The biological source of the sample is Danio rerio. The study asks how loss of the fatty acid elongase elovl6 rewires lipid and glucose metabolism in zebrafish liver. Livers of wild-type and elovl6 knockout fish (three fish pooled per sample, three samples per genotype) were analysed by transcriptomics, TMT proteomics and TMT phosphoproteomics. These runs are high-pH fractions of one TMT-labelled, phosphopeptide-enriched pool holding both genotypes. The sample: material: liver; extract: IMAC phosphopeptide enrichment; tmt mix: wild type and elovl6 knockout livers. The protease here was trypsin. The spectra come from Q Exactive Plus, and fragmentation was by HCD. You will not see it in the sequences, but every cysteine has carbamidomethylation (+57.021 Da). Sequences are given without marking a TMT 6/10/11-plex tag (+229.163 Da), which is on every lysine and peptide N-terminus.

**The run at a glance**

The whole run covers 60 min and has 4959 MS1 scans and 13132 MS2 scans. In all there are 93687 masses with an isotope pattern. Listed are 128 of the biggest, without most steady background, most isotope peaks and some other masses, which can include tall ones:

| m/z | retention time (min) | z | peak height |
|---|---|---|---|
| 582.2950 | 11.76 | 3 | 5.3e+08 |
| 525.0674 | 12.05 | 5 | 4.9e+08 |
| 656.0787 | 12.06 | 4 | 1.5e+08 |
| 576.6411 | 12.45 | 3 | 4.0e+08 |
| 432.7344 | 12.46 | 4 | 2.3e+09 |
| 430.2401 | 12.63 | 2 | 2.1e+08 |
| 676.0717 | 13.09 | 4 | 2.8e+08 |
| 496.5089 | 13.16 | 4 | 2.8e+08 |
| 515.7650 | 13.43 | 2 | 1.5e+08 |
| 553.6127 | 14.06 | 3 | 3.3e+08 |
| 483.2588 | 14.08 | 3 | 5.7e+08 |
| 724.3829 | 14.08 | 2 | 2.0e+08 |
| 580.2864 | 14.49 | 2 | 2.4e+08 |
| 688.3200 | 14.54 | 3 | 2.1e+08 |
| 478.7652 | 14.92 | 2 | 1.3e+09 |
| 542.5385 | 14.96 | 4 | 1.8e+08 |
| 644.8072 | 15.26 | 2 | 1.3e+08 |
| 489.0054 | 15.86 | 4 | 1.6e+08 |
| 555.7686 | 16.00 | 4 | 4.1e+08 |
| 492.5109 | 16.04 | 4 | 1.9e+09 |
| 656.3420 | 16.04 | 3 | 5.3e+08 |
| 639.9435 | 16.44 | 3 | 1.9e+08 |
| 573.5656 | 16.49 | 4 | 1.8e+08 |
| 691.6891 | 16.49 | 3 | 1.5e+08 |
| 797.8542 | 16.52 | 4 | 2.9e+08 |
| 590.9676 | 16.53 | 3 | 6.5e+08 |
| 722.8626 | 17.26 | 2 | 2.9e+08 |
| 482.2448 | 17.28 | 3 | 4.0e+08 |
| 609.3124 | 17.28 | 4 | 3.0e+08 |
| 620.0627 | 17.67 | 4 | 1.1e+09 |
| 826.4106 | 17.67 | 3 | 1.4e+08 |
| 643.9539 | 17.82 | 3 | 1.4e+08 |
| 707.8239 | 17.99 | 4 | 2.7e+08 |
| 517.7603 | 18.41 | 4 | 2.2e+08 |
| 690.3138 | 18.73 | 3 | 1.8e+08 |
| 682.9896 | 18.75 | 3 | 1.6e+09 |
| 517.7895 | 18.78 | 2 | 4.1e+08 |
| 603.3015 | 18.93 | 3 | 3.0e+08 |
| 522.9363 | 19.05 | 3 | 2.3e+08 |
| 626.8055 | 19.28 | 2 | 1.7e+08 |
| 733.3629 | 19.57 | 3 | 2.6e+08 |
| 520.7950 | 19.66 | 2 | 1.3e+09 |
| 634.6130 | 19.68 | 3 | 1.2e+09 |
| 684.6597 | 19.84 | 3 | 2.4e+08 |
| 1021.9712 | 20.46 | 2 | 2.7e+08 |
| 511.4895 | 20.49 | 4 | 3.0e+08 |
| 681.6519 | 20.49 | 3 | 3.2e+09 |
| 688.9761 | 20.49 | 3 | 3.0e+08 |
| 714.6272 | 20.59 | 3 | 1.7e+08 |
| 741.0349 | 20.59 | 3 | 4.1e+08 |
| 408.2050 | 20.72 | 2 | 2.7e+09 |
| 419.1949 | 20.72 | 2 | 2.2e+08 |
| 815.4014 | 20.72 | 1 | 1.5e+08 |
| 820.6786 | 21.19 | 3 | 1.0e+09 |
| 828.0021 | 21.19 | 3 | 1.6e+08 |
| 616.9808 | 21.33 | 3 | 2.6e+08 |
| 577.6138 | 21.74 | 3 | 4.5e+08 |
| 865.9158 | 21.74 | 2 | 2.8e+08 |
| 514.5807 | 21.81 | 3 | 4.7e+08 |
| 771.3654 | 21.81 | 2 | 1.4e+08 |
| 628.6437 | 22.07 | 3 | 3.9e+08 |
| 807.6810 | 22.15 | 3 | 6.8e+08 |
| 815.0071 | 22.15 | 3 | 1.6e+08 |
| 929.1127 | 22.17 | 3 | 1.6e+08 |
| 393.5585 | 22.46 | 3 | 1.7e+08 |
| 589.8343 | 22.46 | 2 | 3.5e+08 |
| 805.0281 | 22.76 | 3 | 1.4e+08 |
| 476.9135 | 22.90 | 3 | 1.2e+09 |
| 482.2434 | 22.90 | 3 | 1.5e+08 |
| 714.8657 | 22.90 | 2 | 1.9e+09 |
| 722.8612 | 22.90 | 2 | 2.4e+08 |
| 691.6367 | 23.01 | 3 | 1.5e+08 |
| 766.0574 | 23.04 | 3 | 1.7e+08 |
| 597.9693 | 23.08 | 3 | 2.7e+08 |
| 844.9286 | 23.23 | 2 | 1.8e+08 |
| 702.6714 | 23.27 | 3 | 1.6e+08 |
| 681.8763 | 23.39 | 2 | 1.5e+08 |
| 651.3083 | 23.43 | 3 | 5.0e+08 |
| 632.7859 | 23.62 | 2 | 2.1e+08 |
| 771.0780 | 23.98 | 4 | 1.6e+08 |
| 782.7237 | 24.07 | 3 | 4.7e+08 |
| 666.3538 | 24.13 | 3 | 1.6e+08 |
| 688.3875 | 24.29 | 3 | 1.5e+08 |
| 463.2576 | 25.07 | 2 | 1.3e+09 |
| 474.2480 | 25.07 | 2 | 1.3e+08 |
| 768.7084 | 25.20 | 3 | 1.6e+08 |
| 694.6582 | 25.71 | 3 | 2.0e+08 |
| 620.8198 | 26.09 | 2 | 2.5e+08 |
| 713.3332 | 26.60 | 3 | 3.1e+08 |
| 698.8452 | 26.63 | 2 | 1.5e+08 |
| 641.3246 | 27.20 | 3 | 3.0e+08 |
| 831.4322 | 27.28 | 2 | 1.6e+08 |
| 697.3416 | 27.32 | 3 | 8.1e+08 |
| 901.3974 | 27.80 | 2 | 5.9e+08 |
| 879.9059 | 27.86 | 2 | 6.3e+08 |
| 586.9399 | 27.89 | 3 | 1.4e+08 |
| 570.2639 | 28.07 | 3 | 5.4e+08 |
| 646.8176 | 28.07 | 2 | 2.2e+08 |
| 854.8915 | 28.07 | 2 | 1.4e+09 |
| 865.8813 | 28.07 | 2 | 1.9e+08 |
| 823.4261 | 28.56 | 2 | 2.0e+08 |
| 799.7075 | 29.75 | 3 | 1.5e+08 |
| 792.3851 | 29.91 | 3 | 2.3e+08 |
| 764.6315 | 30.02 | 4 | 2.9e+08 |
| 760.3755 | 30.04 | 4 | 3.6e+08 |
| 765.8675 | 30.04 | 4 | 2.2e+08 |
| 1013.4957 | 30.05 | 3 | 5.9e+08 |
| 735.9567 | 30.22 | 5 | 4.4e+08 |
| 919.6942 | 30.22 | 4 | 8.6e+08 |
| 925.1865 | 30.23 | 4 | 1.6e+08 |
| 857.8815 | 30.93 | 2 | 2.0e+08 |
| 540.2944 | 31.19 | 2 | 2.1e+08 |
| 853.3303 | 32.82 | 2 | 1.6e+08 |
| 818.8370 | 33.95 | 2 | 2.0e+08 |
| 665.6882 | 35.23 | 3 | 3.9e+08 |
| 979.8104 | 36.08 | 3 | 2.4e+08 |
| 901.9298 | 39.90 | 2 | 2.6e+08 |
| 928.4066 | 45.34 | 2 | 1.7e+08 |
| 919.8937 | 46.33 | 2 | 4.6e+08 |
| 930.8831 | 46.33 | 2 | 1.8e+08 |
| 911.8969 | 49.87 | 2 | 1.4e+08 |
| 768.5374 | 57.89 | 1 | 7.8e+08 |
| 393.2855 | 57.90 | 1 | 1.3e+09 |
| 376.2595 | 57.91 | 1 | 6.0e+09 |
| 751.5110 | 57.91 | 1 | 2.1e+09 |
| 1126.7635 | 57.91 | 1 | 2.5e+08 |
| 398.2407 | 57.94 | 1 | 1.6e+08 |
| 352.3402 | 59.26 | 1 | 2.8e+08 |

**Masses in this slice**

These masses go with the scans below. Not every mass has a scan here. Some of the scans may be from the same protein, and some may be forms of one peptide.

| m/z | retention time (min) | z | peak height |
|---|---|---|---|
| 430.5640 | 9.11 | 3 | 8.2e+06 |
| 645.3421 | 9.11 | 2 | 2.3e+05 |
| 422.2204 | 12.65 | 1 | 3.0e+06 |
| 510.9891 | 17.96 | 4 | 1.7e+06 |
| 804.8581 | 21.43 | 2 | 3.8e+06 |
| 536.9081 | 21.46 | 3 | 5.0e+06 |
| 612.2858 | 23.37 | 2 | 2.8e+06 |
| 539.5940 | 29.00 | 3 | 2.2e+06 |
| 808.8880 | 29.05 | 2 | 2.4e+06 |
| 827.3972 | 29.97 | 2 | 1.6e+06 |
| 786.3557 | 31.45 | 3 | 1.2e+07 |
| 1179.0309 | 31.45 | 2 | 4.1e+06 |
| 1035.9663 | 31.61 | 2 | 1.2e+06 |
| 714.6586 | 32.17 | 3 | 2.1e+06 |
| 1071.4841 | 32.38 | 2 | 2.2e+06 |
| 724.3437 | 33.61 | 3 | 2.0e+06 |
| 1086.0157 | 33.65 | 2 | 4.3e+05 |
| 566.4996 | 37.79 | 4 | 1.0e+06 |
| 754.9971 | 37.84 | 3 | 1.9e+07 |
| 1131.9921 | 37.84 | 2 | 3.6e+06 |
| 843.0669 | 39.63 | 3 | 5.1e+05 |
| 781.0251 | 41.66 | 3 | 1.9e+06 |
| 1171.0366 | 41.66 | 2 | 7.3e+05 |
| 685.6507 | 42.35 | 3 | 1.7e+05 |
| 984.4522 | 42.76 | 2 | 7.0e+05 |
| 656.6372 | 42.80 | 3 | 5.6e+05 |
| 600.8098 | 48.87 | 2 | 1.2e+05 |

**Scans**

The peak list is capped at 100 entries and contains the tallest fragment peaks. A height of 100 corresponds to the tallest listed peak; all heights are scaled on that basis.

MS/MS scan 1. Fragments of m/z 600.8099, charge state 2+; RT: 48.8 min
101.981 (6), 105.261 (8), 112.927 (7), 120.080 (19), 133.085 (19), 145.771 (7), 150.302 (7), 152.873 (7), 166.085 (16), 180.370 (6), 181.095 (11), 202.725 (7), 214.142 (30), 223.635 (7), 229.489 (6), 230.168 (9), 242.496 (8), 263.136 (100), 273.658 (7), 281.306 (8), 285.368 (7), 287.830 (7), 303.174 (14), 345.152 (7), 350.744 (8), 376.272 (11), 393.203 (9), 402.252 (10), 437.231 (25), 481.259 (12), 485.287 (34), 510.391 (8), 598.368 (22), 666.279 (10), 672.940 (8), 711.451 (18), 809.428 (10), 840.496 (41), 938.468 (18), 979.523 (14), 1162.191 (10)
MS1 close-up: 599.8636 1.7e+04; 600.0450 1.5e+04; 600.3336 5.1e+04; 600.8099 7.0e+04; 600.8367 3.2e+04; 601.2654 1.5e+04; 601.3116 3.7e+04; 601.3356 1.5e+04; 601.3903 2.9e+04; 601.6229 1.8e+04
Peak annotations: 166.085 -> y1, 263.136 -> y2, 402.252 -> b2, 809.428 -> b5, 938.468 -> b6, 485.287 -> b3-H3PO4, 598.368 -> b4-H3PO4, 711.451 -> b5-H3PO4, 840.496 -> b6-H3PO4, 120.080 -> imm. F, 230.168 -> cleaved tag
Proposed peptides:
* TAT(ph)IIEPF (98%)

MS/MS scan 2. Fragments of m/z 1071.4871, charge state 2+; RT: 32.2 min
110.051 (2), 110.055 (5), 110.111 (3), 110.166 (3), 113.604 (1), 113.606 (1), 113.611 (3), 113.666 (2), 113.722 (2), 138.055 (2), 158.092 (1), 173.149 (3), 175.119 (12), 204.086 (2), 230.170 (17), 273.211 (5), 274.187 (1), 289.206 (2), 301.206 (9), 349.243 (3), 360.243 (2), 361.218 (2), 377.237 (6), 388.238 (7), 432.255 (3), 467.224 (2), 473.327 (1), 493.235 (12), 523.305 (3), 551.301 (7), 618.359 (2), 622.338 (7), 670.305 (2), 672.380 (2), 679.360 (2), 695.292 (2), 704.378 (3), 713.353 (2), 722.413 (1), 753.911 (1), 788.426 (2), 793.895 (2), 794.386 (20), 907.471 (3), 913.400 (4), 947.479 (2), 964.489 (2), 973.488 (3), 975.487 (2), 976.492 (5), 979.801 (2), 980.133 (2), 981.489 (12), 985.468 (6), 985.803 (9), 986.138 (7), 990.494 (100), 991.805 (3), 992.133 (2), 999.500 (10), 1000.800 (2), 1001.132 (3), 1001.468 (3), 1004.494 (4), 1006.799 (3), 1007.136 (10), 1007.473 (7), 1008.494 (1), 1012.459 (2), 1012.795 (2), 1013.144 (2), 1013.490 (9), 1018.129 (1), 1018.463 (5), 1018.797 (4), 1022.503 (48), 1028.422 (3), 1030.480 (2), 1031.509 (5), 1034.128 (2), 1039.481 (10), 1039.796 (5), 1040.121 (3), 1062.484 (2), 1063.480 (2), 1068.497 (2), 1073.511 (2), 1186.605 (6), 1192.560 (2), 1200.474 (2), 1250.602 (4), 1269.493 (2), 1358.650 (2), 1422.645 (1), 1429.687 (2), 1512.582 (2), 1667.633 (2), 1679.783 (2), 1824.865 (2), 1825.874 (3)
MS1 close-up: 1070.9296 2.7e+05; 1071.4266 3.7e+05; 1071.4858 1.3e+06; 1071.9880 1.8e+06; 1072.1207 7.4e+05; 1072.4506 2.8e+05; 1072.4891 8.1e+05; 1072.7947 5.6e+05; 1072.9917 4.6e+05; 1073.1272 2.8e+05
Peak annotations: 175.119 -> y1, 274.187 -> y2, 361.218 -> y3, 432.255 -> y4, 618.359 -> y6, 1068.497 -> y10, 301.206 -> b1, 388.238 -> b2, 551.301 -> b3, 622.338 -> b4, 679.360 -> b5, 794.386 -> b6, 907.471 -> b7, 158.092 -> y1-NH3, 788.426 -> y8-CH4SO, 1004.494 -> y10-CH4SO, 1250.602 -> y12-H3PO4, 1422.645 -> y14-H3PO4, 976.492 -> b8-H3PO4, 1192.560 -> b10-H3PO4, 273.211 -> a1, 360.243 -> a2, 523.305 -> a3, 1022.503 -> prec-H3PO4++, 1039.481 -> prec-CH4SO++, 1062.484 -> prec-H2O++, 230.170 -> cleaved tag
Proposed peptides:
* ASYAGDLS(ph)SEM(ox)SSVASVR (98%)

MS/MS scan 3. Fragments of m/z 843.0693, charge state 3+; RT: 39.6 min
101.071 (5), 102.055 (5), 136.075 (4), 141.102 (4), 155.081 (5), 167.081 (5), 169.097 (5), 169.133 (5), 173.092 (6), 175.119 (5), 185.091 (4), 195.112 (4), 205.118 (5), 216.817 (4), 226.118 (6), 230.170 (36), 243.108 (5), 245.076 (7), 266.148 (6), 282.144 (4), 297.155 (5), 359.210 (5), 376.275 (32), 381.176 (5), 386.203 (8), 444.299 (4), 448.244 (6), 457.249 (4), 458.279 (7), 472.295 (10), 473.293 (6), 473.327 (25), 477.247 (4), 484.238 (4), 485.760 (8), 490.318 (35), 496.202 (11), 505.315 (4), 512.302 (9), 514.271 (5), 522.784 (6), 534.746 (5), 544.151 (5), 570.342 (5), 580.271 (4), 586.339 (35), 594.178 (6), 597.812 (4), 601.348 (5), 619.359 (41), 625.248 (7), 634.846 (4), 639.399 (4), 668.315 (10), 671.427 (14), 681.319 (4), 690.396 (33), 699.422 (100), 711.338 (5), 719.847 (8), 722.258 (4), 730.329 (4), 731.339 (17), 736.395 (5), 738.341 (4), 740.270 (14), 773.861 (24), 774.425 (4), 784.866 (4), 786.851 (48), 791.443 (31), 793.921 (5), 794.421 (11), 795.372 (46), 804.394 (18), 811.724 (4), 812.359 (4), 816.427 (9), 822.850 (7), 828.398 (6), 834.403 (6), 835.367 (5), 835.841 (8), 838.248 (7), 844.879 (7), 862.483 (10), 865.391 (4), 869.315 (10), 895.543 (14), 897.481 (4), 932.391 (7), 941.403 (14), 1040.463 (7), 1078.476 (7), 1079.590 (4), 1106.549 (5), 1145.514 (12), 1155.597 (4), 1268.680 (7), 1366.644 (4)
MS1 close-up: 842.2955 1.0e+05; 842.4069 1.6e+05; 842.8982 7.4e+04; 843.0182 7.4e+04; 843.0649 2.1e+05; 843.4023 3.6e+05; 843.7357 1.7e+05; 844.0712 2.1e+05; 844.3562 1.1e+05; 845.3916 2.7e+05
Peak annotations: 376.275 -> y1, 490.318 -> y2, 619.359 -> y3, 690.396 -> y4, 791.443 -> y5, 862.483 -> y6, 1106.549 -> y8, 359.210 -> b1, 472.295 -> b2, 586.339 -> b3, 699.422 -> b4, 895.543 -> b6, 473.293 -> y2-NH3, 601.348 -> y3-H2O, 1079.590 -> b8-H3PO4, 444.299 -> a2, 671.427 -> a4, 594.178 -> int PVS(ph)DD, 102.055 -> imm. E, 230.170 -> cleaved tag
Proposed peptides:
* EINLPVS(ph)DDEDEATAENK (99%)

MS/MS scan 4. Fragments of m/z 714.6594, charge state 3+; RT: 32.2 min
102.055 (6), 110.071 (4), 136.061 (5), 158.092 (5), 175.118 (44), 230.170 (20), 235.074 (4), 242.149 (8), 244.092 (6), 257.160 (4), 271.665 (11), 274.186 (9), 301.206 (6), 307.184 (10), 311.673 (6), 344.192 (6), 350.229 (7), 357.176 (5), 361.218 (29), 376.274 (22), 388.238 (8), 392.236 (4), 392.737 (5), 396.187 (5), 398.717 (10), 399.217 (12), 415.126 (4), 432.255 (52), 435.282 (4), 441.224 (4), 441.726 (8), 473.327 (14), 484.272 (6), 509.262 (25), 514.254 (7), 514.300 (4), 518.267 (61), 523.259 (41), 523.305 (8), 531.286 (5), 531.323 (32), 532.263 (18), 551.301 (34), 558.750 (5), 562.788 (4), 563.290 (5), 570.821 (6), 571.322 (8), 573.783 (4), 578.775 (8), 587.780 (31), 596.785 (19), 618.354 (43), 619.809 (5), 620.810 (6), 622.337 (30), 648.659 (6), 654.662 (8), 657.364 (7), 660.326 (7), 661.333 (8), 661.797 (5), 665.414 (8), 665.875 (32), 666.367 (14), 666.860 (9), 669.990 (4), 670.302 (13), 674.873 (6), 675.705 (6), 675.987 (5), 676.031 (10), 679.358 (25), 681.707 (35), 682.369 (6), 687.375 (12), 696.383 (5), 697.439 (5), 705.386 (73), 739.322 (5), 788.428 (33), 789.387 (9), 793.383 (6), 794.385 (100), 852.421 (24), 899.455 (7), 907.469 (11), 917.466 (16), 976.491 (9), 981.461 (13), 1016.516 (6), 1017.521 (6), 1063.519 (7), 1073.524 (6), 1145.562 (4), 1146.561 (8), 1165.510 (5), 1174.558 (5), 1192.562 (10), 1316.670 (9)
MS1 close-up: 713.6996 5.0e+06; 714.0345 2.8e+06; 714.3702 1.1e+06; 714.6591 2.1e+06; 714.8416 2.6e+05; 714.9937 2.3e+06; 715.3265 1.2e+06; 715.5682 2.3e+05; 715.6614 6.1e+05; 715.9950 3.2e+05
Same neutral mass as scan 2, in a different charge state and at about the same time. A modification may sit on another residue here, which would move the fragments between the two sites. Recurring here: scan 2's b5, b6, b7, y1, y2, y3, y4 and y6.
Peak annotations: 175.118 -> y1, 274.186 -> y2, 361.218 -> y3, 432.255 -> y4, 531.323 -> y5, 618.354 -> y6, 705.386 -> y7, 852.421 -> y8, 981.461 -> y9, 301.206 -> b1, 388.238 -> b2, 551.301 -> b3, 622.337 -> b4, 679.358 -> b5, 794.385 -> b6, 907.469 -> b7, 158.092 -> y1-NH3, 257.160 -> y2-NH3, 344.192 -> y3-NH3, 514.300 -> y5-NH3, 687.375 -> y7-H2O, 788.428 -> y8-CH4SO, 917.466 -> y9-CH4SO, 976.491 -> b8-H2O, 1063.519 -> b9-H3PO4, 1192.562 -> b10-H3PO4, 523.305 -> a3, 235.074 -> int M(ox)S, 244.092 -> int AGD, 357.176 -> int AGDL, 102.055 -> imm. E, 230.170 -> cleaved tag
Proposed peptides:
* ASYAGDLSS(ph)EM(ox)SSVASVR (70%)
* ASYAGDLS(ph)SEM(ox)SSVASVR (30%)

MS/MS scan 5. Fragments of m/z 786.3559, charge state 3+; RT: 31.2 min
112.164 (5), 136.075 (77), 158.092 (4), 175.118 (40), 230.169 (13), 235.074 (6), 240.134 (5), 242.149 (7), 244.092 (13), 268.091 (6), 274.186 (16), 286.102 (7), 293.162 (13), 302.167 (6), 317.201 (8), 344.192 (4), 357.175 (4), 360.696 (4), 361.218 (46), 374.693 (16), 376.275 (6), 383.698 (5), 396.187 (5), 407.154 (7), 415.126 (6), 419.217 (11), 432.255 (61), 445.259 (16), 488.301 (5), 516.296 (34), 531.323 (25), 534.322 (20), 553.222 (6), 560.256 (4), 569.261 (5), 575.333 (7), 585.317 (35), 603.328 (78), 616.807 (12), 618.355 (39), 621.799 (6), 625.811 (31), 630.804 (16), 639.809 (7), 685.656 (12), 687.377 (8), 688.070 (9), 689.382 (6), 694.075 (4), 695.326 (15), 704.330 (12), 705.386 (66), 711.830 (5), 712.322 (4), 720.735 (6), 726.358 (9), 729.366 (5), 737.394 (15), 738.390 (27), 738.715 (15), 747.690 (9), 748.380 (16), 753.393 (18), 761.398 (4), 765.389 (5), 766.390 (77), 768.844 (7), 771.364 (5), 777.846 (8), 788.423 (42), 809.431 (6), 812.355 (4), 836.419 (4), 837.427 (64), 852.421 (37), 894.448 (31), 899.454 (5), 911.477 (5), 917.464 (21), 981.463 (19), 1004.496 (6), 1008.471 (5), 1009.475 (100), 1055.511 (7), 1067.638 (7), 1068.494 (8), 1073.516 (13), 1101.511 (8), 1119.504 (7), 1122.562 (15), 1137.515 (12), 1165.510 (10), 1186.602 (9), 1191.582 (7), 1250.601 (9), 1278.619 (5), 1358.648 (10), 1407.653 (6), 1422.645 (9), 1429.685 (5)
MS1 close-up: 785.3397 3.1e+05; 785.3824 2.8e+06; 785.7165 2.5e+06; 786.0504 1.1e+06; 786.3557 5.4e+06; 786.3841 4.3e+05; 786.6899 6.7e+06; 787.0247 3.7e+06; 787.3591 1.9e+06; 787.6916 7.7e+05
Against scan 2, this peptide measures about 215.09 Da heavier. Shared peaks include scan 2's y1, y2, y3, y4, y6 and y10. Moved by the same mass: that scan's b1 to 516.296 (b3 here), b2 to 603.328 (b4 here), b3 to 766.390 (b5 here), b4 to 837.427 (b6 here), b5 to 894.448 (b7 here).
Peak annotations: 175.118 -> y1, 274.186 -> y2, 361.218 -> y3, 432.255 -> y4, 531.323 -> y5, 618.355 -> y6, 705.386 -> y7, 852.421 -> y8, 981.463 -> y9, 1068.494 -> y10, 317.201 -> b1, 445.259 -> b2, 516.296 -> b3, 603.328 -> b4, 766.390 -> b5, 837.427 -> b6, 894.448 -> b7, 1009.475 -> b8, 1122.562 -> b9, 158.092 -> y1-NH3, 344.192 -> y3-NH3, 687.377 -> y7-H2O, 788.423 -> y8-CH4SO, 917.464 -> y9-CH4SO, 1004.496 -> y10-CH4SO, 1137.515 -> y11-H3PO4, 569.261 -> y11-H3PO4++, 1250.601 -> y12-H3PO4, 1422.645 -> y14-H3PO4, 711.830 -> y14-H3PO4++, 585.317 -> b4-H2O, 748.380 -> b5-H2O, 1191.582 -> b10-H3PO4, 1278.619 -> b11-H3PO4, 1407.653 -> b12-H3PO4, 488.301 -> a3, 575.333 -> a4, 809.431 -> a6, 235.074 -> int M(ox)S, 244.092 -> int AGD, 357.175 -> int AGDL, 407.154 -> int YAGD, 136.075 -> imm. Y, 230.169 -> cleaved tag
Proposed peptides:
* SQASYAGDLS(ph)SEM(ox)SSVASVR (90%)
* SQASYAGDLSS(ph)EM(ox)SSVASVR (10%)

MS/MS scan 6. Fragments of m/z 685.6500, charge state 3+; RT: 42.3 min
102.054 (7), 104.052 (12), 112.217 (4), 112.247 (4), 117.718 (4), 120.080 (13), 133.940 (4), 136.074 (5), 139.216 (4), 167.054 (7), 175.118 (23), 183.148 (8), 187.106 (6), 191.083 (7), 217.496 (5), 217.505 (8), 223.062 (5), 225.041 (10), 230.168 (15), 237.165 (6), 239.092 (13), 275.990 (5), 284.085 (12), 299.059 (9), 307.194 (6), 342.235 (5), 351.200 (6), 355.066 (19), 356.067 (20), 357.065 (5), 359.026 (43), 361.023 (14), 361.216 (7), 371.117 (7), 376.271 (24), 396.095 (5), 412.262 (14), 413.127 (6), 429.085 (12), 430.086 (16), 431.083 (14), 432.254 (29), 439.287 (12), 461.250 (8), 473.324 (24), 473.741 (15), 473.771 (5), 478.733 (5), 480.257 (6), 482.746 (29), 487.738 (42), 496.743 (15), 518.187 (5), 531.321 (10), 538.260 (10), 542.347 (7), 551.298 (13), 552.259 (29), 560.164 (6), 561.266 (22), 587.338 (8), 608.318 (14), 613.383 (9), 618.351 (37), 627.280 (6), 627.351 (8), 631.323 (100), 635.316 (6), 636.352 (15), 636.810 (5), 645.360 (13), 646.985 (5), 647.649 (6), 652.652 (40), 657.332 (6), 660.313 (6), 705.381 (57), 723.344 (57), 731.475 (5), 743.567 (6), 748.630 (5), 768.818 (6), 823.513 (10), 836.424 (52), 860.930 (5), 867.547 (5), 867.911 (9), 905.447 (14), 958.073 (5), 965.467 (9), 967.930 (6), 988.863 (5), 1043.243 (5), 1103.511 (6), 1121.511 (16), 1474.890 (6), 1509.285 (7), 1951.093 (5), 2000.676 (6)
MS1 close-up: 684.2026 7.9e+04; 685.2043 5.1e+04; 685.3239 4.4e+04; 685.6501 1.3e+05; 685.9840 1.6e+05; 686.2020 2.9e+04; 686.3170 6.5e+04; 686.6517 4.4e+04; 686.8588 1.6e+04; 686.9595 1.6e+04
Relative to scan 2, the neutral mass is about 87.03 Da lighter. Shared peaks include that scan's y1, y3, y4 and y6.
Peak annotations: 175.118 -> y1, 361.216 -> y3, 432.254 -> y4, 531.321 -> y5, 618.351 -> y6, 705.381 -> y7, 965.467 -> y9, 480.257 -> b2, 551.298 -> b3, 608.318 -> b4, 723.344 -> b5, 836.424 -> b6, 561.266 -> y11-H3PO4++, 905.447 -> b7-H3PO4, 1121.511 -> b9-H3PO4, 102.054 -> imm. E, 104.052 -> imm. M, 136.074 -> imm. Y, 230.168 -> cleaved tag
Proposed peptides:
* SYAGDLS(ph)SEMSSVASVR (60%)
* SYAGDLSS(ph)EMSSVASVR (40%)

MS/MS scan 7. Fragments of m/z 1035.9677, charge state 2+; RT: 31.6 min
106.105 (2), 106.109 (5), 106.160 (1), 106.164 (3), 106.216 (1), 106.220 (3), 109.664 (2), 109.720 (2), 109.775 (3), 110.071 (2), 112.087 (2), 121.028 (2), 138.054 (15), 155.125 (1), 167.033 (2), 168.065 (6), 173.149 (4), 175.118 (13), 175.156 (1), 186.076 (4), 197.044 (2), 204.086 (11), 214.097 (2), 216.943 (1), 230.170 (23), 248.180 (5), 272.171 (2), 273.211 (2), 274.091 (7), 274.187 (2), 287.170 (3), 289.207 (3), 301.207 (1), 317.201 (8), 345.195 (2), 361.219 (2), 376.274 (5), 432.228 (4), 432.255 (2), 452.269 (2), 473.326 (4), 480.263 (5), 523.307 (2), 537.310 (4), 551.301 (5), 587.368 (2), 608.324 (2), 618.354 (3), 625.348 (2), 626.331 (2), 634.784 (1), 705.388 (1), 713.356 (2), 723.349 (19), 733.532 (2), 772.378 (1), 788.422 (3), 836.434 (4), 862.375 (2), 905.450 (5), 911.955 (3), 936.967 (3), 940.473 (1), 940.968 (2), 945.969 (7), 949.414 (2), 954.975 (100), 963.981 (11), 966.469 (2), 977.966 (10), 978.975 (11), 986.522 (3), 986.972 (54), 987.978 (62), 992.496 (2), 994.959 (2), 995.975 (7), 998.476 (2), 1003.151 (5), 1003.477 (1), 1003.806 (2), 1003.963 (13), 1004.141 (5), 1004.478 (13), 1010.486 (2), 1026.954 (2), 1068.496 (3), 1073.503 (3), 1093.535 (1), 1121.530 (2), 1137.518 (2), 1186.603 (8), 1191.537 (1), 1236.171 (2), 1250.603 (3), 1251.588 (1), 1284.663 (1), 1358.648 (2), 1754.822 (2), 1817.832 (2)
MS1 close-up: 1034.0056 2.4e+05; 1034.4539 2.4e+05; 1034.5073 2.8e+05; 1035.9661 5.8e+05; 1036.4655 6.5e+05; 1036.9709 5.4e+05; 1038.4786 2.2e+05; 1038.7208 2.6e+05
Compared with scan 2, the neutral mass is about 71.04 Da lighter. Shared peaks include that scan's y1, y2, y3, y4, y6 and y10. Shifted by that mass: that scan's b2 to 317.201 (b1 here), b3 to 480.263 (b2 here), b4 to 551.301 (b3 here), b5 to 608.324 (b4 here), b6 to 723.349 (b5 here).
Peak annotations: 175.118 -> y1, 274.187 -> y2, 361.219 -> y3, 432.255 -> y4, 618.354 -> y6, 705.388 -> y7, 1068.496 -> y10, 317.201 -> b1, 480.263 -> b2, 551.301 -> b3, 608.324 -> b4, 723.349 -> b5, 836.434 -> b6, 788.422 -> y8-CH4SO, 1137.518 -> y11-H3PO4, 1250.603 -> y12-H3PO4, 905.450 -> b7-H3PO4, 1121.530 -> b9-H3PO4, 289.207 -> a1, 452.269 -> a2, 523.307 -> a3, 986.972 -> prec-H3PO4++, 1003.963 -> prec-CH4SO++, 1026.954 -> prec-H2O++, 112.087 -> imm. R-NH3, 230.170 -> cleaved tag
Proposed peptides:
* SYAGDLS(ph)SEM(ox)SSVASVR (95%)

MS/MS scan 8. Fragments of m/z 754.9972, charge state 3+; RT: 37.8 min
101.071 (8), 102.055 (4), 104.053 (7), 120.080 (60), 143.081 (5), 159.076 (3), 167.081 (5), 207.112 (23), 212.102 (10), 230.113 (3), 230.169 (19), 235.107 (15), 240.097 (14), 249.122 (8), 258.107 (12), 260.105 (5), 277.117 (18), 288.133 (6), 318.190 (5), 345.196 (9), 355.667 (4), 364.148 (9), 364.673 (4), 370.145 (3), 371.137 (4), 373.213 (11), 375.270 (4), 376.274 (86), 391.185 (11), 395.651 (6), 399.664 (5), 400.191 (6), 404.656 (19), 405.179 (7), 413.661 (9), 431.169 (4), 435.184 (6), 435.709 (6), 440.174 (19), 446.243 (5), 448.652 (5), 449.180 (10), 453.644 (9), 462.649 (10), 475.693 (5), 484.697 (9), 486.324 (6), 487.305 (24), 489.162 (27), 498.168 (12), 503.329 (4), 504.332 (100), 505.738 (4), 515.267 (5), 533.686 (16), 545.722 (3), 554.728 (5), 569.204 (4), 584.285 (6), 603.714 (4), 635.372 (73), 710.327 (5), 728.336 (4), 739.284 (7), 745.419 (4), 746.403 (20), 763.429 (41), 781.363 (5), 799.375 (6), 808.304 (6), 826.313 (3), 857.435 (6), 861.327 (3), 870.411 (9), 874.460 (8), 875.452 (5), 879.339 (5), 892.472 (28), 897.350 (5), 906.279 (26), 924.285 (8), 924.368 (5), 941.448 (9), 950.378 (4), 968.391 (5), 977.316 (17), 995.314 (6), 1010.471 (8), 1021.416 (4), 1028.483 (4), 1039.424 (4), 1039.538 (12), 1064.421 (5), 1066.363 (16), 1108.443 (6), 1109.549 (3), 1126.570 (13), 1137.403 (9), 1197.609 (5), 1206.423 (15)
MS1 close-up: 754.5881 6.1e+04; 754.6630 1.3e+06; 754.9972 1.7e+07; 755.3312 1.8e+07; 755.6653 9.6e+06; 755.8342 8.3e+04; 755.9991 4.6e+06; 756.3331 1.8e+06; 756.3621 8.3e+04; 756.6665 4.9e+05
Peak annotations: 376.274 -> y1, 504.332 -> y2, 635.372 -> y3, 318.190 -> y3++, 763.429 -> y4, 892.472 -> y5, 1039.538 -> y6, 1126.570 -> y7, 1197.609 -> y8, 345.196 -> b1, 446.243 -> b2, 924.285 -> b6, 1066.363 -> b8, 1137.403 -> b9, 486.324 -> y2-H2O, 487.305 -> y2-NH3, 745.419 -> y4-H2O, 746.403 -> y4-NH3, 874.460 -> y5-H2O, 875.452 -> y5-NH3, 1109.549 -> y7-NH3, 515.267 -> b3-H3PO4, 739.284 -> b5-H3PO4, 826.313 -> b6-H3PO4, 906.279 -> b6-H2O, 897.350 -> b7-H3PO4, 977.316 -> b7-H2O, 968.391 -> b8-H3PO4, 1039.424 -> b9-H3PO4, 1206.423 -> b10-H2O, 143.081 -> int AA, 159.076 -> int SA, 207.112 -> int SF-CO, 212.102 -> int SAA-H2O, 230.113 -> int SAA, 235.107 -> int SF, 240.097 -> int EQ-H2O, 249.122 -> int FE-CO, 258.107 -> int EQ, 260.105 -> int QM, 277.117 -> int FE, 364.148 -> int SFE, 435.184 -> int ASFE, 101.071 -> imm. Q, 102.055 -> imm. E, 104.053 -> imm. M, 120.080 -> imm. F, 230.169 -> cleaved tag
Proposed peptides:
* DTS(ph)S(ph)GSAAASFEQMQK (98%)

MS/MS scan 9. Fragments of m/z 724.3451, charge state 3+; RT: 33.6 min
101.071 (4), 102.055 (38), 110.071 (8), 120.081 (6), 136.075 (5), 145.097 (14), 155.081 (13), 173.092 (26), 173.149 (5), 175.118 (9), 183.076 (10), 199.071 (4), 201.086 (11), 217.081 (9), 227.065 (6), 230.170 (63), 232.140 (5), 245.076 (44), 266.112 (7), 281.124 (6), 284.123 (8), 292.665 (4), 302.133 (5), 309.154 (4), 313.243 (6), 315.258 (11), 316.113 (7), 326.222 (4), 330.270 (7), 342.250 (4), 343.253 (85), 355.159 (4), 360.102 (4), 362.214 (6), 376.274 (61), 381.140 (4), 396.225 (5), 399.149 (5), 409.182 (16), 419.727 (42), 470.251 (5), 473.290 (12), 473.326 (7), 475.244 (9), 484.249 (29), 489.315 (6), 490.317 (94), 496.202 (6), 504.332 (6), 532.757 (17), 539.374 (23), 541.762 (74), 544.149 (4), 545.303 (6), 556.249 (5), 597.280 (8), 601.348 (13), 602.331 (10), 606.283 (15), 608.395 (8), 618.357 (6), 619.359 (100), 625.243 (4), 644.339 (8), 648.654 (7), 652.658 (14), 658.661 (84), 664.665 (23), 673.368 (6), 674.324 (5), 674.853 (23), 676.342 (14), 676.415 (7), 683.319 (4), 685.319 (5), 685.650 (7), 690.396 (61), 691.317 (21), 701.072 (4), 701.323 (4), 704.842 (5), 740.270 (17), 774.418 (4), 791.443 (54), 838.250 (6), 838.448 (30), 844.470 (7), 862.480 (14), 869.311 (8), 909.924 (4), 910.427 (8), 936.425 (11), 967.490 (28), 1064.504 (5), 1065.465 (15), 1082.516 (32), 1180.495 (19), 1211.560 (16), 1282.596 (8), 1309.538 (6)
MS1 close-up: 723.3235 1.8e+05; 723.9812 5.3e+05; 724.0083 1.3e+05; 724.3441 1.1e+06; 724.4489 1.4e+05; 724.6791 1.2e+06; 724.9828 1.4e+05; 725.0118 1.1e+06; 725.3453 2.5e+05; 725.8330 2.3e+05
Compared with scan 3, this peptide measures about 356.17 Da lighter. Recurring here: scan 3's y1, y2, y3, y4, y5 and y6. Shifted by that mass: that scan's b4 to 343.253 (b1 here), b6 to 539.374 (b3 here).
Peak annotations: 376.274 -> y1, 490.317 -> y2, 619.359 -> y3, 690.396 -> y4, 791.443 -> y5, 396.225 -> y5++, 862.480 -> y6, 343.253 -> b1, 539.374 -> b3, 936.425 -> b6, 1065.465 -> b7, 1180.495 -> b8, 1309.538 -> b9, 473.290 -> y2-NH3, 601.348 -> y3-H2O, 602.331 -> y3-NH3, 673.368 -> y4-NH3, 774.418 -> y5-NH3, 844.470 -> y6-H2O, 608.395 -> b4-H3PO4, 838.448 -> b6-H3PO4, 967.490 -> b7-H3PO4, 1082.516 -> b8-H3PO4, 1211.560 -> b9-H3PO4, 1282.596 -> b10-H3PO4, 315.258 -> a1, 145.097 -> int AT-CO, 155.081 -> int AT-H2O, 173.092 -> int AT, 183.076 -> int EA-H2O, 201.086 -> int EA, 217.081 -> int DE-CO, 227.065 -> int DE-H2O, 245.076 -> int DE, 284.123 -> int EAT-H2O, 302.133 -> int EAT, 316.113 -> int DEA, 360.102 -> int DDE, 102.055 -> imm. E, 230.170 -> cleaved tag
Proposed peptides:
* LPVS(ph)DDEDEATAENK (99%)

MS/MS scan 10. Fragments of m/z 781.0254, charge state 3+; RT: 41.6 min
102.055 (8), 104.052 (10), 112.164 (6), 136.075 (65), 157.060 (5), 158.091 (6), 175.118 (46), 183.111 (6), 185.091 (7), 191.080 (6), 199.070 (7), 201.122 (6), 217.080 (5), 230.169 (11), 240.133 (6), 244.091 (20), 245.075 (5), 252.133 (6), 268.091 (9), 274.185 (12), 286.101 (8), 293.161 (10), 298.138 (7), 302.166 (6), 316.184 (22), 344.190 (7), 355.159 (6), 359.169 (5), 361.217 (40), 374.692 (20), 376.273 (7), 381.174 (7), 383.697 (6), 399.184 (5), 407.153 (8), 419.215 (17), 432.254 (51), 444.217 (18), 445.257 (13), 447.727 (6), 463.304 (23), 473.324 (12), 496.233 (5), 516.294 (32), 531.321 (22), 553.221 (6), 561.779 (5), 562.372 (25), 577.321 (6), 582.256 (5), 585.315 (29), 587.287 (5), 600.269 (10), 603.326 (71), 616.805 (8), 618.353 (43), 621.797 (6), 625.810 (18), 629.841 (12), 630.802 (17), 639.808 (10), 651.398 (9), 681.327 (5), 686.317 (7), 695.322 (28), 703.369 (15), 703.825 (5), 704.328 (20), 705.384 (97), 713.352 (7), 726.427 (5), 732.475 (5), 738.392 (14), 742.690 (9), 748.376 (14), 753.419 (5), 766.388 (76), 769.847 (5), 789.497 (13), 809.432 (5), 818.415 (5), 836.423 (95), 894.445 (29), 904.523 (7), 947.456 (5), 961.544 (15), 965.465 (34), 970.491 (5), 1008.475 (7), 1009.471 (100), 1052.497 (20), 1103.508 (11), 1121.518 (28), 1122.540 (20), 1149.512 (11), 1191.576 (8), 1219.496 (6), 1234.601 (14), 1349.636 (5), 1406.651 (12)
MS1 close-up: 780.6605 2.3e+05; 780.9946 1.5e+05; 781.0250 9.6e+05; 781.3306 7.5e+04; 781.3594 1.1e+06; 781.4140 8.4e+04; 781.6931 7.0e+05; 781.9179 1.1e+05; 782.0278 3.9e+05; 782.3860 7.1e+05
Compared with scan 5, this peptide measures about 15.99 Da lighter. Shared peaks include that scan's b8, y1, y2, y3, y4, y5, y6 and y7. Shifted by that mass: scan 5's y8 to 836.423, y9 to 965.465, y10 to 1052.497.
Peak annotations: 175.118 -> y1, 274.185 -> y2, 361.217 -> y3, 432.254 -> y4, 531.321 -> y5, 618.353 -> y6, 705.384 -> y7, 836.423 -> y8, 965.465 -> y9, 1052.497 -> y10, 1219.496 -> y11, 445.257 -> b2, 516.294 -> b3, 603.326 -> b4, 766.388 -> b5, 894.445 -> b7, 1009.471 -> b8, 158.091 -> y1-NH3, 344.190 -> y3-NH3, 818.415 -> y8-H2O, 947.456 -> y9-H2O, 1121.518 -> y11-H3PO4, 1234.601 -> y12-H3PO4, 1349.636 -> y13-H3PO4, 1406.651 -> y14-H3PO4, 703.825 -> y14-H3PO4++, 585.315 -> b4-H2O, 748.376 -> b5-H2O, 1191.576 -> b10-H3PO4, 738.392 -> a5, 199.070 -> int SE-H2O, 217.080 -> int SE, 244.091 -> int AGD, 407.153 -> int YAGD, 102.055 -> imm. E, 104.052 -> imm. M, 136.075 -> imm. Y, 230.169 -> cleaved tag
Proposed peptides:
* SQASYAGDLS(ph)SEMSSVASVR (90%)
* SQASYAGDLSS(ph)EMSSVASVR (5%)

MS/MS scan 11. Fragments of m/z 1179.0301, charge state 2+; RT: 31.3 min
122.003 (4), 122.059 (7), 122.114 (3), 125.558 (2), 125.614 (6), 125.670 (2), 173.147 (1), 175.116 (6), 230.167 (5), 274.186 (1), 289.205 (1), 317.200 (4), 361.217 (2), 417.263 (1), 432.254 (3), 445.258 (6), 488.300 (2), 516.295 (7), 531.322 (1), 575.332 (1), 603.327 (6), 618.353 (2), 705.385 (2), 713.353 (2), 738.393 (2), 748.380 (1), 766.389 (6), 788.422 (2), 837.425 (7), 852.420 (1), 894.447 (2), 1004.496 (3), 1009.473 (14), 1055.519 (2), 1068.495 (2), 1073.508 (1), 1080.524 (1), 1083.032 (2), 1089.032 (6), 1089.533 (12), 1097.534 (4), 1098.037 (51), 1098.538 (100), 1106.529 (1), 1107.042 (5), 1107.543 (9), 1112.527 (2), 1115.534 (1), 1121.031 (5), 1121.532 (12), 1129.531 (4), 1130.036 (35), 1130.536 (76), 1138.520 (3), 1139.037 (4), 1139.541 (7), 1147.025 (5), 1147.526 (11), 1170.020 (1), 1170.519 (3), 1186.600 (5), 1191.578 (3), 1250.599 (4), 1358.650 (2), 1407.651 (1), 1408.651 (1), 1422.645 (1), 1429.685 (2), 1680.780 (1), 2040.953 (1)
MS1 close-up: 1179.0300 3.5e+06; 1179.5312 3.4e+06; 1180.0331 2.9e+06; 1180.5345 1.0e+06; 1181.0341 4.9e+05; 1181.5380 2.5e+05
The same neutral mass as scan 5, in a different charge state and at about the same time. The peaks in common include scan 5's y2, y3, y4, y5, y6, y7, y8 and y10.
Peak annotations: 175.116 -> y1, 274.186 -> y2, 361.217 -> y3, 432.254 -> y4, 531.322 -> y5, 618.353 -> y6, 705.385 -> y7, 852.420 -> y8, 1068.495 -> y10, 317.200 -> b1, 445.258 -> b2, 516.295 -> b3, 603.327 -> b4, 766.389 -> b5, 837.425 -> b6, 894.447 -> b7, 1009.473 -> b8, 788.422 -> y8-CH4SO, 1004.496 -> y10-CH4SO, 1250.599 -> y12-H3PO4, 1422.645 -> y14-H3PO4, 748.380 -> b5-H2O, 1191.578 -> b10-H3PO4, 1407.651 -> b12-H3PO4, 289.205 -> a1, 417.263 -> a2, 488.300 -> a3, 575.332 -> a4, 738.393 -> a5, 1130.036 -> prec-H3PO4++, 1147.025 -> prec-CH4SO++, 1170.020 -> prec-H2O++, 1170.519 -> prec-NH3++, 230.167 -> cleaved tag, 1130.536 -> prec-H3PO4++ M+1, 1147.526 -> prec-CH4SO++ M+1, 1408.651 -> b12-H3PO4 M+1
Proposed peptides:
* SQASYAGDLS(ph)SEM(ox)SSVASVR (98%)

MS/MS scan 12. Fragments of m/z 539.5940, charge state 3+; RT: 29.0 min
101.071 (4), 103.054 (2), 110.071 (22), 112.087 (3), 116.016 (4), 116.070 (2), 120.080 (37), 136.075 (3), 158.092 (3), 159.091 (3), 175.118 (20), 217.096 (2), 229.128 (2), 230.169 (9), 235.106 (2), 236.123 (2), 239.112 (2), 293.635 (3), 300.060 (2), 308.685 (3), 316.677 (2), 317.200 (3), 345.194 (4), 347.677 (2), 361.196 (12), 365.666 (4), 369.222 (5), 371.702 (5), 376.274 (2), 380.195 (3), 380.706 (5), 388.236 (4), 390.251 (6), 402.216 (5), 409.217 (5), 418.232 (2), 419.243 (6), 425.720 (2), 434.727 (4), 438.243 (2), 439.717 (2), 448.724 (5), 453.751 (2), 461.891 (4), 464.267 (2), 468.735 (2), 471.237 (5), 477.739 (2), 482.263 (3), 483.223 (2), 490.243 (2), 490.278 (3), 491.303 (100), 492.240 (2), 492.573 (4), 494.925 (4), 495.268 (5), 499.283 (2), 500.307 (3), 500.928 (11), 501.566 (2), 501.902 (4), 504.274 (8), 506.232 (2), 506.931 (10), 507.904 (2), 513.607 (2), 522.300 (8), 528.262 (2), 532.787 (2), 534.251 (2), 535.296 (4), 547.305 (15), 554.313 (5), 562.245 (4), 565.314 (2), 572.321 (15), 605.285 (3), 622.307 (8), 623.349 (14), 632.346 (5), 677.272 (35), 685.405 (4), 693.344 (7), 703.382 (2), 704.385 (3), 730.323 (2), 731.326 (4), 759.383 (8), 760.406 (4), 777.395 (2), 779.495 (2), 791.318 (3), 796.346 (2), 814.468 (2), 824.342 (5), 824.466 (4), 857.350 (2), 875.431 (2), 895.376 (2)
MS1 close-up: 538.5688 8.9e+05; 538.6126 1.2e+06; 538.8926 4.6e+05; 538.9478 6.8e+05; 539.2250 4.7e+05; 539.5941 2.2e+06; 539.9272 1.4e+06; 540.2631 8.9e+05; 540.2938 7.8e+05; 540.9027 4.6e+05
Peak annotations: 175.118 -> y1, 409.217 -> y3, 522.300 -> y4, 623.349 -> y5, 760.406 -> y6, 380.706 -> y6++, 875.431 -> y7, 317.200 -> b1, 464.267 -> b2, 158.092 -> y1-NH3, 229.128 -> y2-NH3, 371.702 -> y6-H2O++, 477.739 -> y8-H2O++, 528.262 -> y9-H3PO4++, 547.305 -> b3-H3PO4, 759.383 -> b5-H3PO4, 448.724 -> b6-H3PO4++, 506.931 -> prec-H3PO4+++, 110.071 -> imm. H, 112.087 -> imm. R-NH3, 120.080 -> imm. F, 136.075 -> imm. Y, 230.169 -> cleaved tag
Proposed peptides:
* SFT(ph)PDHTIYAR (99%)

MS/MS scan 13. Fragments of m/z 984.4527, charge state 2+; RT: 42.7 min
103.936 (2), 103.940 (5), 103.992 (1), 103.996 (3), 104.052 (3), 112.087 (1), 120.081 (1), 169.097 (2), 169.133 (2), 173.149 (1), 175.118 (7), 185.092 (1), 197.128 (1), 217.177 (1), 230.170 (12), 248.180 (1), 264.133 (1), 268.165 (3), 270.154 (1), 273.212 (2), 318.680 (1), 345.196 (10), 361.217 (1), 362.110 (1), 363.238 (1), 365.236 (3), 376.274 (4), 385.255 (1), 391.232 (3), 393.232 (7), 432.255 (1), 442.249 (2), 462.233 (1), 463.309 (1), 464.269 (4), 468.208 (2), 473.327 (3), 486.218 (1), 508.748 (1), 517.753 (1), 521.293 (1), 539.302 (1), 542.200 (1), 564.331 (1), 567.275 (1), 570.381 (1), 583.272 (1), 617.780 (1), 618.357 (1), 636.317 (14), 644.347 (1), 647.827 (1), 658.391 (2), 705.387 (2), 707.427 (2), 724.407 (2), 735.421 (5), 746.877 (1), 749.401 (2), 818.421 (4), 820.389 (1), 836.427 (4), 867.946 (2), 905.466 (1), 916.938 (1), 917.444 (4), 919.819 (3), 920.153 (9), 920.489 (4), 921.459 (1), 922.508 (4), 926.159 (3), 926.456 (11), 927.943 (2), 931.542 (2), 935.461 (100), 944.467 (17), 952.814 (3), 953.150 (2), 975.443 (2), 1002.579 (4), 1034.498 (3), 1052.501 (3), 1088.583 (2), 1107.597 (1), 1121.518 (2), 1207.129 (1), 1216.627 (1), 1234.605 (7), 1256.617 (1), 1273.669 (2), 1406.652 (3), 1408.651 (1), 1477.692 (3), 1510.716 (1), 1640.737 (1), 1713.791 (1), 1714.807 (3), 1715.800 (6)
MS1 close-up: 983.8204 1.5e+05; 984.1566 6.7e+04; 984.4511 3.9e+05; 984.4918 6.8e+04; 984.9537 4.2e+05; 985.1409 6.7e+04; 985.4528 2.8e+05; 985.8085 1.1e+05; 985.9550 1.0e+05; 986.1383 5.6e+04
Relative to scan 10, the neutral mass is about 373.16 Da lighter. Recurring here: that scan's y1, y3, y4, y6, y7, y8 and y10. Shifted by that mass: that scan's b5 to 393.232 (b1 here), b7 to 521.293 (b3 here), b8 to 636.317 (b4 here).
Peak annotations: 175.118 -> y1, 361.217 -> y3, 432.255 -> y4, 618.357 -> y6, 705.387 -> y7, 836.427 -> y8, 1052.501 -> y10, 393.232 -> b1, 464.269 -> b2, 521.293 -> b3, 636.317 -> b4, 749.401 -> b5, 517.753 -> y10-H2O++, 1121.518 -> y11-H3PO4, 1234.605 -> y12-H3PO4, 1406.652 -> y14-H3PO4, 1477.692 -> y15-H3PO4, 818.421 -> b6-H3PO4, 1034.498 -> b8-H3PO4, 365.236 -> a1, 935.461 -> prec-H3PO4++, 975.443 -> prec-H2O++, 104.052 -> imm. M, 112.087 -> imm. R-NH3, 230.170 -> cleaved tag
Proposed peptides:
* YAGDLS(ph)SEMSSVASVR (99%)

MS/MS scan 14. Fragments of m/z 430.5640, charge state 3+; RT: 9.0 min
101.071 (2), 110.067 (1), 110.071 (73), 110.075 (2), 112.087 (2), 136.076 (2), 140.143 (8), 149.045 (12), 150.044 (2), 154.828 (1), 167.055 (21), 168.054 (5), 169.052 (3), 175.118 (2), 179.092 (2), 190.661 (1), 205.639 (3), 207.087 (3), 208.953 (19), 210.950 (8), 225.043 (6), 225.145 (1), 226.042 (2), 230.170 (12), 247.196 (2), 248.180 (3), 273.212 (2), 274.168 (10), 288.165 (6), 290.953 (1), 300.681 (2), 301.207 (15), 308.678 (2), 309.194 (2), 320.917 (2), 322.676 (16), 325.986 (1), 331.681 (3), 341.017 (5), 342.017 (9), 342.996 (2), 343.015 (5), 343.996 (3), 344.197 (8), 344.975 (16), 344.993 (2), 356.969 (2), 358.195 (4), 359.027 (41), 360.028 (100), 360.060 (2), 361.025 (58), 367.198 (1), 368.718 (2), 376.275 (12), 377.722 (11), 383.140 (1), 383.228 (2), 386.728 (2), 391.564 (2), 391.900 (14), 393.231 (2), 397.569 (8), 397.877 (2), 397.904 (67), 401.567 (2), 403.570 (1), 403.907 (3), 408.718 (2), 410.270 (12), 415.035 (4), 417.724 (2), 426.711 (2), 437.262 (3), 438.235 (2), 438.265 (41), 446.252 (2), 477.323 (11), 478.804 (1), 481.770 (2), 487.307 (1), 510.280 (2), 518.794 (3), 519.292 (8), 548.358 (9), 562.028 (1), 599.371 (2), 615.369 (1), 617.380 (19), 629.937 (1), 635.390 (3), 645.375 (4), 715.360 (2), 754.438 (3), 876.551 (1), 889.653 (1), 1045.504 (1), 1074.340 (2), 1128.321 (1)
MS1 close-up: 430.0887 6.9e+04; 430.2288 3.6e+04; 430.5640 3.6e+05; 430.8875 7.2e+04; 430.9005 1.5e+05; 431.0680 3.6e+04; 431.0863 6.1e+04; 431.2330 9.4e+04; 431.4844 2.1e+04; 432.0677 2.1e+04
Peak annotations: 376.275 -> y1, 477.323 -> y2, 548.358 -> y3, 715.360 -> y4, 426.711 -> y5++, 301.207 -> b1, 438.265 -> b2, 288.165 -> b3++, 617.380 -> y4-H3PO4, 309.194 -> y4-H3PO4++, 754.438 -> y5-H3PO4, 377.722 -> y5-H3PO4++, 446.252 -> y6-H3PO4++, 322.676 -> b4-H3PO4++, 358.195 -> b5-H3PO4++, 408.718 -> b6-H3PO4++, 273.212 -> a1, 410.270 -> a2, 397.904 -> prec-H3PO4+++, 110.071 -> imm. H, 230.170 -> cleaved tag
Proposed peptides:
* AHHS(ph)ATK (99%)

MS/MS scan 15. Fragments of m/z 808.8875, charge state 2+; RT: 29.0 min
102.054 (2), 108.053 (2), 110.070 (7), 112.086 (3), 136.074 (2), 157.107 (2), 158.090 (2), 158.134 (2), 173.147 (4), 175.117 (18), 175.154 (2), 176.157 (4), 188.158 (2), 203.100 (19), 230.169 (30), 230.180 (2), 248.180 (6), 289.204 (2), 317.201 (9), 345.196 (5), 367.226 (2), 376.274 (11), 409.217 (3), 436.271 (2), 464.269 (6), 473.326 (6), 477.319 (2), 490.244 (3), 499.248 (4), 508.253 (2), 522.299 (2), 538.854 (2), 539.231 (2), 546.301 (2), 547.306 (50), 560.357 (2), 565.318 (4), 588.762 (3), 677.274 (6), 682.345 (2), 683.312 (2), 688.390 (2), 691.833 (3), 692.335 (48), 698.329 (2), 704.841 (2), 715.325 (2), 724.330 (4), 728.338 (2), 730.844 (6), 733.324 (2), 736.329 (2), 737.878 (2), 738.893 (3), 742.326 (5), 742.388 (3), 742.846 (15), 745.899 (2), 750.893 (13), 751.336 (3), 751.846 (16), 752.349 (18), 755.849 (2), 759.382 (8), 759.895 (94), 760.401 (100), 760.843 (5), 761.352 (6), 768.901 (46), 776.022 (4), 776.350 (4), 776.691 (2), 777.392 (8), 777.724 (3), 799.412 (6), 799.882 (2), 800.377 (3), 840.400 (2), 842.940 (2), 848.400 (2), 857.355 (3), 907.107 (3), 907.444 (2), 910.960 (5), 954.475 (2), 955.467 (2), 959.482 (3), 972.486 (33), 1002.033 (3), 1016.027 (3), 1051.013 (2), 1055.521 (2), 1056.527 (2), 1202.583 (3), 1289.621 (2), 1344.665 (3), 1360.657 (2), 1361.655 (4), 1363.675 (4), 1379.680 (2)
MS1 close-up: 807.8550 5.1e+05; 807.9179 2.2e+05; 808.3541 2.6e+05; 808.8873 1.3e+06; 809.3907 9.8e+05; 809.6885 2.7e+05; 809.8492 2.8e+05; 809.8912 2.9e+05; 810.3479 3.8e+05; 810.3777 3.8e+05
The same neutral mass as scan 12, in a different charge state and at about the same time. Recurring here: scan 12's b1, b2, y1, y3, y4 and y6.
Peak annotations: 175.117 -> y1, 409.217 -> y3, 522.299 -> y4, 760.401 -> y6, 972.486 -> y8, 317.201 -> b1, 464.269 -> b2, 742.326 -> b4, 857.355 -> b5, 157.107 -> y1-H2O, 158.090 -> y1-NH3, 742.388 -> y6-H2O, 954.475 -> y8-H2O, 955.467 -> y8-NH3, 1055.521 -> y9-H3PO4, 1202.583 -> y10-H3PO4, 547.306 -> b3-H3PO4, 724.330 -> b4-H2O, 759.382 -> b5-H3PO4, 499.248 -> b7-H3PO4++, 539.231 -> b7-H2O++, 1344.665 -> b10-H3PO4, 289.204 -> a1, 436.271 -> a2, 759.895 -> prec-H3PO4++, 799.882 -> prec-H2O++, 800.377 -> prec-NH3++, 110.070 -> imm. H, 112.086 -> imm. R-NH3, 136.074 -> imm. Y, 230.169 -> cleaved tag, 1056.527 -> y9-H3PO4 M+1
Proposed peptides:
* SFT(ph)PDHTIYAR (99%)

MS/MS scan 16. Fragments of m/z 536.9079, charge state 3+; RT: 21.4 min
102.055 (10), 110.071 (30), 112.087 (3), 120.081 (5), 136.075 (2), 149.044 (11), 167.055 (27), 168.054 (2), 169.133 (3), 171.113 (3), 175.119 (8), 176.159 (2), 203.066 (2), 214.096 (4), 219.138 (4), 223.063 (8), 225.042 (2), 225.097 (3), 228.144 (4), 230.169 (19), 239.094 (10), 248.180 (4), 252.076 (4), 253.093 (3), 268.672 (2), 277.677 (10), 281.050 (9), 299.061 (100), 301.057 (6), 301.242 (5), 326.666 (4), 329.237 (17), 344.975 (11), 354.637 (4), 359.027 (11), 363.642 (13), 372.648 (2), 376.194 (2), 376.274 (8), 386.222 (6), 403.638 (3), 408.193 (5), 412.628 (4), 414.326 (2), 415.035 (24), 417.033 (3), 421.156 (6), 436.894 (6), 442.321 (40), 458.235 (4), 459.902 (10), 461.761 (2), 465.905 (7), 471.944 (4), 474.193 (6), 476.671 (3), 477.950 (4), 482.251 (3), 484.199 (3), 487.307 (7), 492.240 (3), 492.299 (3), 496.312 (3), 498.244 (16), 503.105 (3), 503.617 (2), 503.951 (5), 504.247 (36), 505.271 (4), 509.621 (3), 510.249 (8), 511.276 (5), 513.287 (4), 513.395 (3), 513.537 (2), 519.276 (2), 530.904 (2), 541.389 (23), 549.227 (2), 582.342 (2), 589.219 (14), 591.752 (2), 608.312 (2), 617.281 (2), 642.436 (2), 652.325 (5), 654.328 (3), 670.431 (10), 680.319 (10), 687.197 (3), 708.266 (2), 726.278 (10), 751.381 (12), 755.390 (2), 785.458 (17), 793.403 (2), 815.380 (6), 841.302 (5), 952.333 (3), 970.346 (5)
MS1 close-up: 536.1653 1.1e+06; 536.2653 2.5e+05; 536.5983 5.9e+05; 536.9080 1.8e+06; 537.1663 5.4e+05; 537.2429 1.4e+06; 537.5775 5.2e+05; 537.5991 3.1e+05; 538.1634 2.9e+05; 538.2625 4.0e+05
Peak annotations: 687.197 -> y5, 412.628 -> y6++, 329.237 -> b1, 442.321 -> b2, 541.389 -> b3, 670.431 -> b4, 785.458 -> b5, 461.761 -> b6++, 519.276 -> b7++, 203.066 -> y2-H3PO4, 474.193 -> y4-H3PO4, 589.219 -> y5-H3PO4, 726.278 -> y6-H3PO4, 363.642 -> y6-H3PO4++, 841.302 -> y7-H3PO4, 421.156 -> y7-H3PO4++, 970.346 -> y8-H3PO4, 591.752 -> y10-H3PO4++, 301.242 -> a1, 414.326 -> a2, 513.395 -> a3, 642.436 -> a4, 504.247 -> prec-H3PO4+++, 530.904 -> prec-H2O+++, 102.055 -> imm. E, 110.071 -> imm. H, 112.087 -> imm. R-NH3, 230.169 -> cleaved tag
Proposed peptides:
* VLVEDHDRDS(ph)D (99%)

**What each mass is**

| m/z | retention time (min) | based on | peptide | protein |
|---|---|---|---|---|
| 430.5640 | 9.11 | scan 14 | AHHS(ph)ATK | vtg1 |
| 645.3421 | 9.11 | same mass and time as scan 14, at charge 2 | AHHS(ph)ATK | vtg1 |
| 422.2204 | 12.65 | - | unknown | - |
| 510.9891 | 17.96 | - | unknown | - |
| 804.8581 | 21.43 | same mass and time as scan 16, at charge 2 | VLVEDHDRDS(ph)D | cavin1b |
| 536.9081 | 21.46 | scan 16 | VLVEDHDRDS(ph)D | cavin1b |
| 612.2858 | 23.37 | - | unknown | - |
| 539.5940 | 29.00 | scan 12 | SFT(ph)PDHTIYAR | cavin1b |
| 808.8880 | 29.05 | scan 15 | SFT(ph)PDHTIYAR | cavin1b |
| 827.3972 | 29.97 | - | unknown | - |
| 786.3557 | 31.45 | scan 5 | SQASYAGDLS(ph)SEM(ox)SSVASVR (site uncertain) | vtg1 |
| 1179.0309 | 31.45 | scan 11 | SQASYAGDLS(ph)SEM(ox)SSVASVR | vtg1 |
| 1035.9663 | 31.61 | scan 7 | SYAGDLS(ph)SEM(ox)SSVASVR | vtg1 |
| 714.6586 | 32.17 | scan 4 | ASYAGDLSS(ph)EM(ox)SSVASVR (site uncertain) | vtg1 |
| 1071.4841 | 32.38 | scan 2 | ASYAGDLS(ph)SEM(ox)SSVASVR | vtg1 |
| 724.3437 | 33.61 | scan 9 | LPVS(ph)DDEDEATAENK | cavin1b |
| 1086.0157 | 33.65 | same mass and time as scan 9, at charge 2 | LPVS(ph)DDEDEATAENK | cavin1b |
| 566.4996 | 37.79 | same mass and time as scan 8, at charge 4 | DTS(ph)S(ph)GSAAASFEQMQK | vtg1 |
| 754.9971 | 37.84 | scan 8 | DTS(ph)S(ph)GSAAASFEQMQK | vtg1 |
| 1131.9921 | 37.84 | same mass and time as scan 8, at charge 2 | DTS(ph)S(ph)GSAAASFEQMQK | vtg1 |
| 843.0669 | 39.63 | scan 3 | EINLPVS(ph)DDEDEATAENK | cavin1b |
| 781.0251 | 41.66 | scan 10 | SQASYAGDLS(ph)SEMSSVASVR (site uncertain) | vtg1 |
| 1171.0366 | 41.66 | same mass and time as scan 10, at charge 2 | SQASYAGDLS(ph)SEMSSVASVR (site uncertain) | vtg1 |
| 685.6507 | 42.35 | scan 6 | SYAGDLS(ph)SEMSSVASVR (site uncertain) | vtg1 |
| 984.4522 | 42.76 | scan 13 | YAGDLS(ph)SEMSSVASVR | vtg1 |
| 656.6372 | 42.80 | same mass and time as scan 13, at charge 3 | YAGDLS(ph)SEMSSVASVR | vtg1 |
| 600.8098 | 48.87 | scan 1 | TAT(ph)IIEPF | vtg1 |

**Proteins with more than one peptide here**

- Scans 1, 2, 4, 5, 6, 7, 8, 10, 11, 13 and 14: 7 peptides of Vitellogenin 1 (vtg1, Q1LWN2). These scans cover residues 942-961, 1118-1125 and 1135-1157 of its 1362 residues.
- Scans 3, 9, 12, 15 and 16: 4 peptides of Caveolae-associated protein 1b (cavin1b, A6NA21). These scans cover residues 27-44, 349-359 and 444-454 of its 454 residues.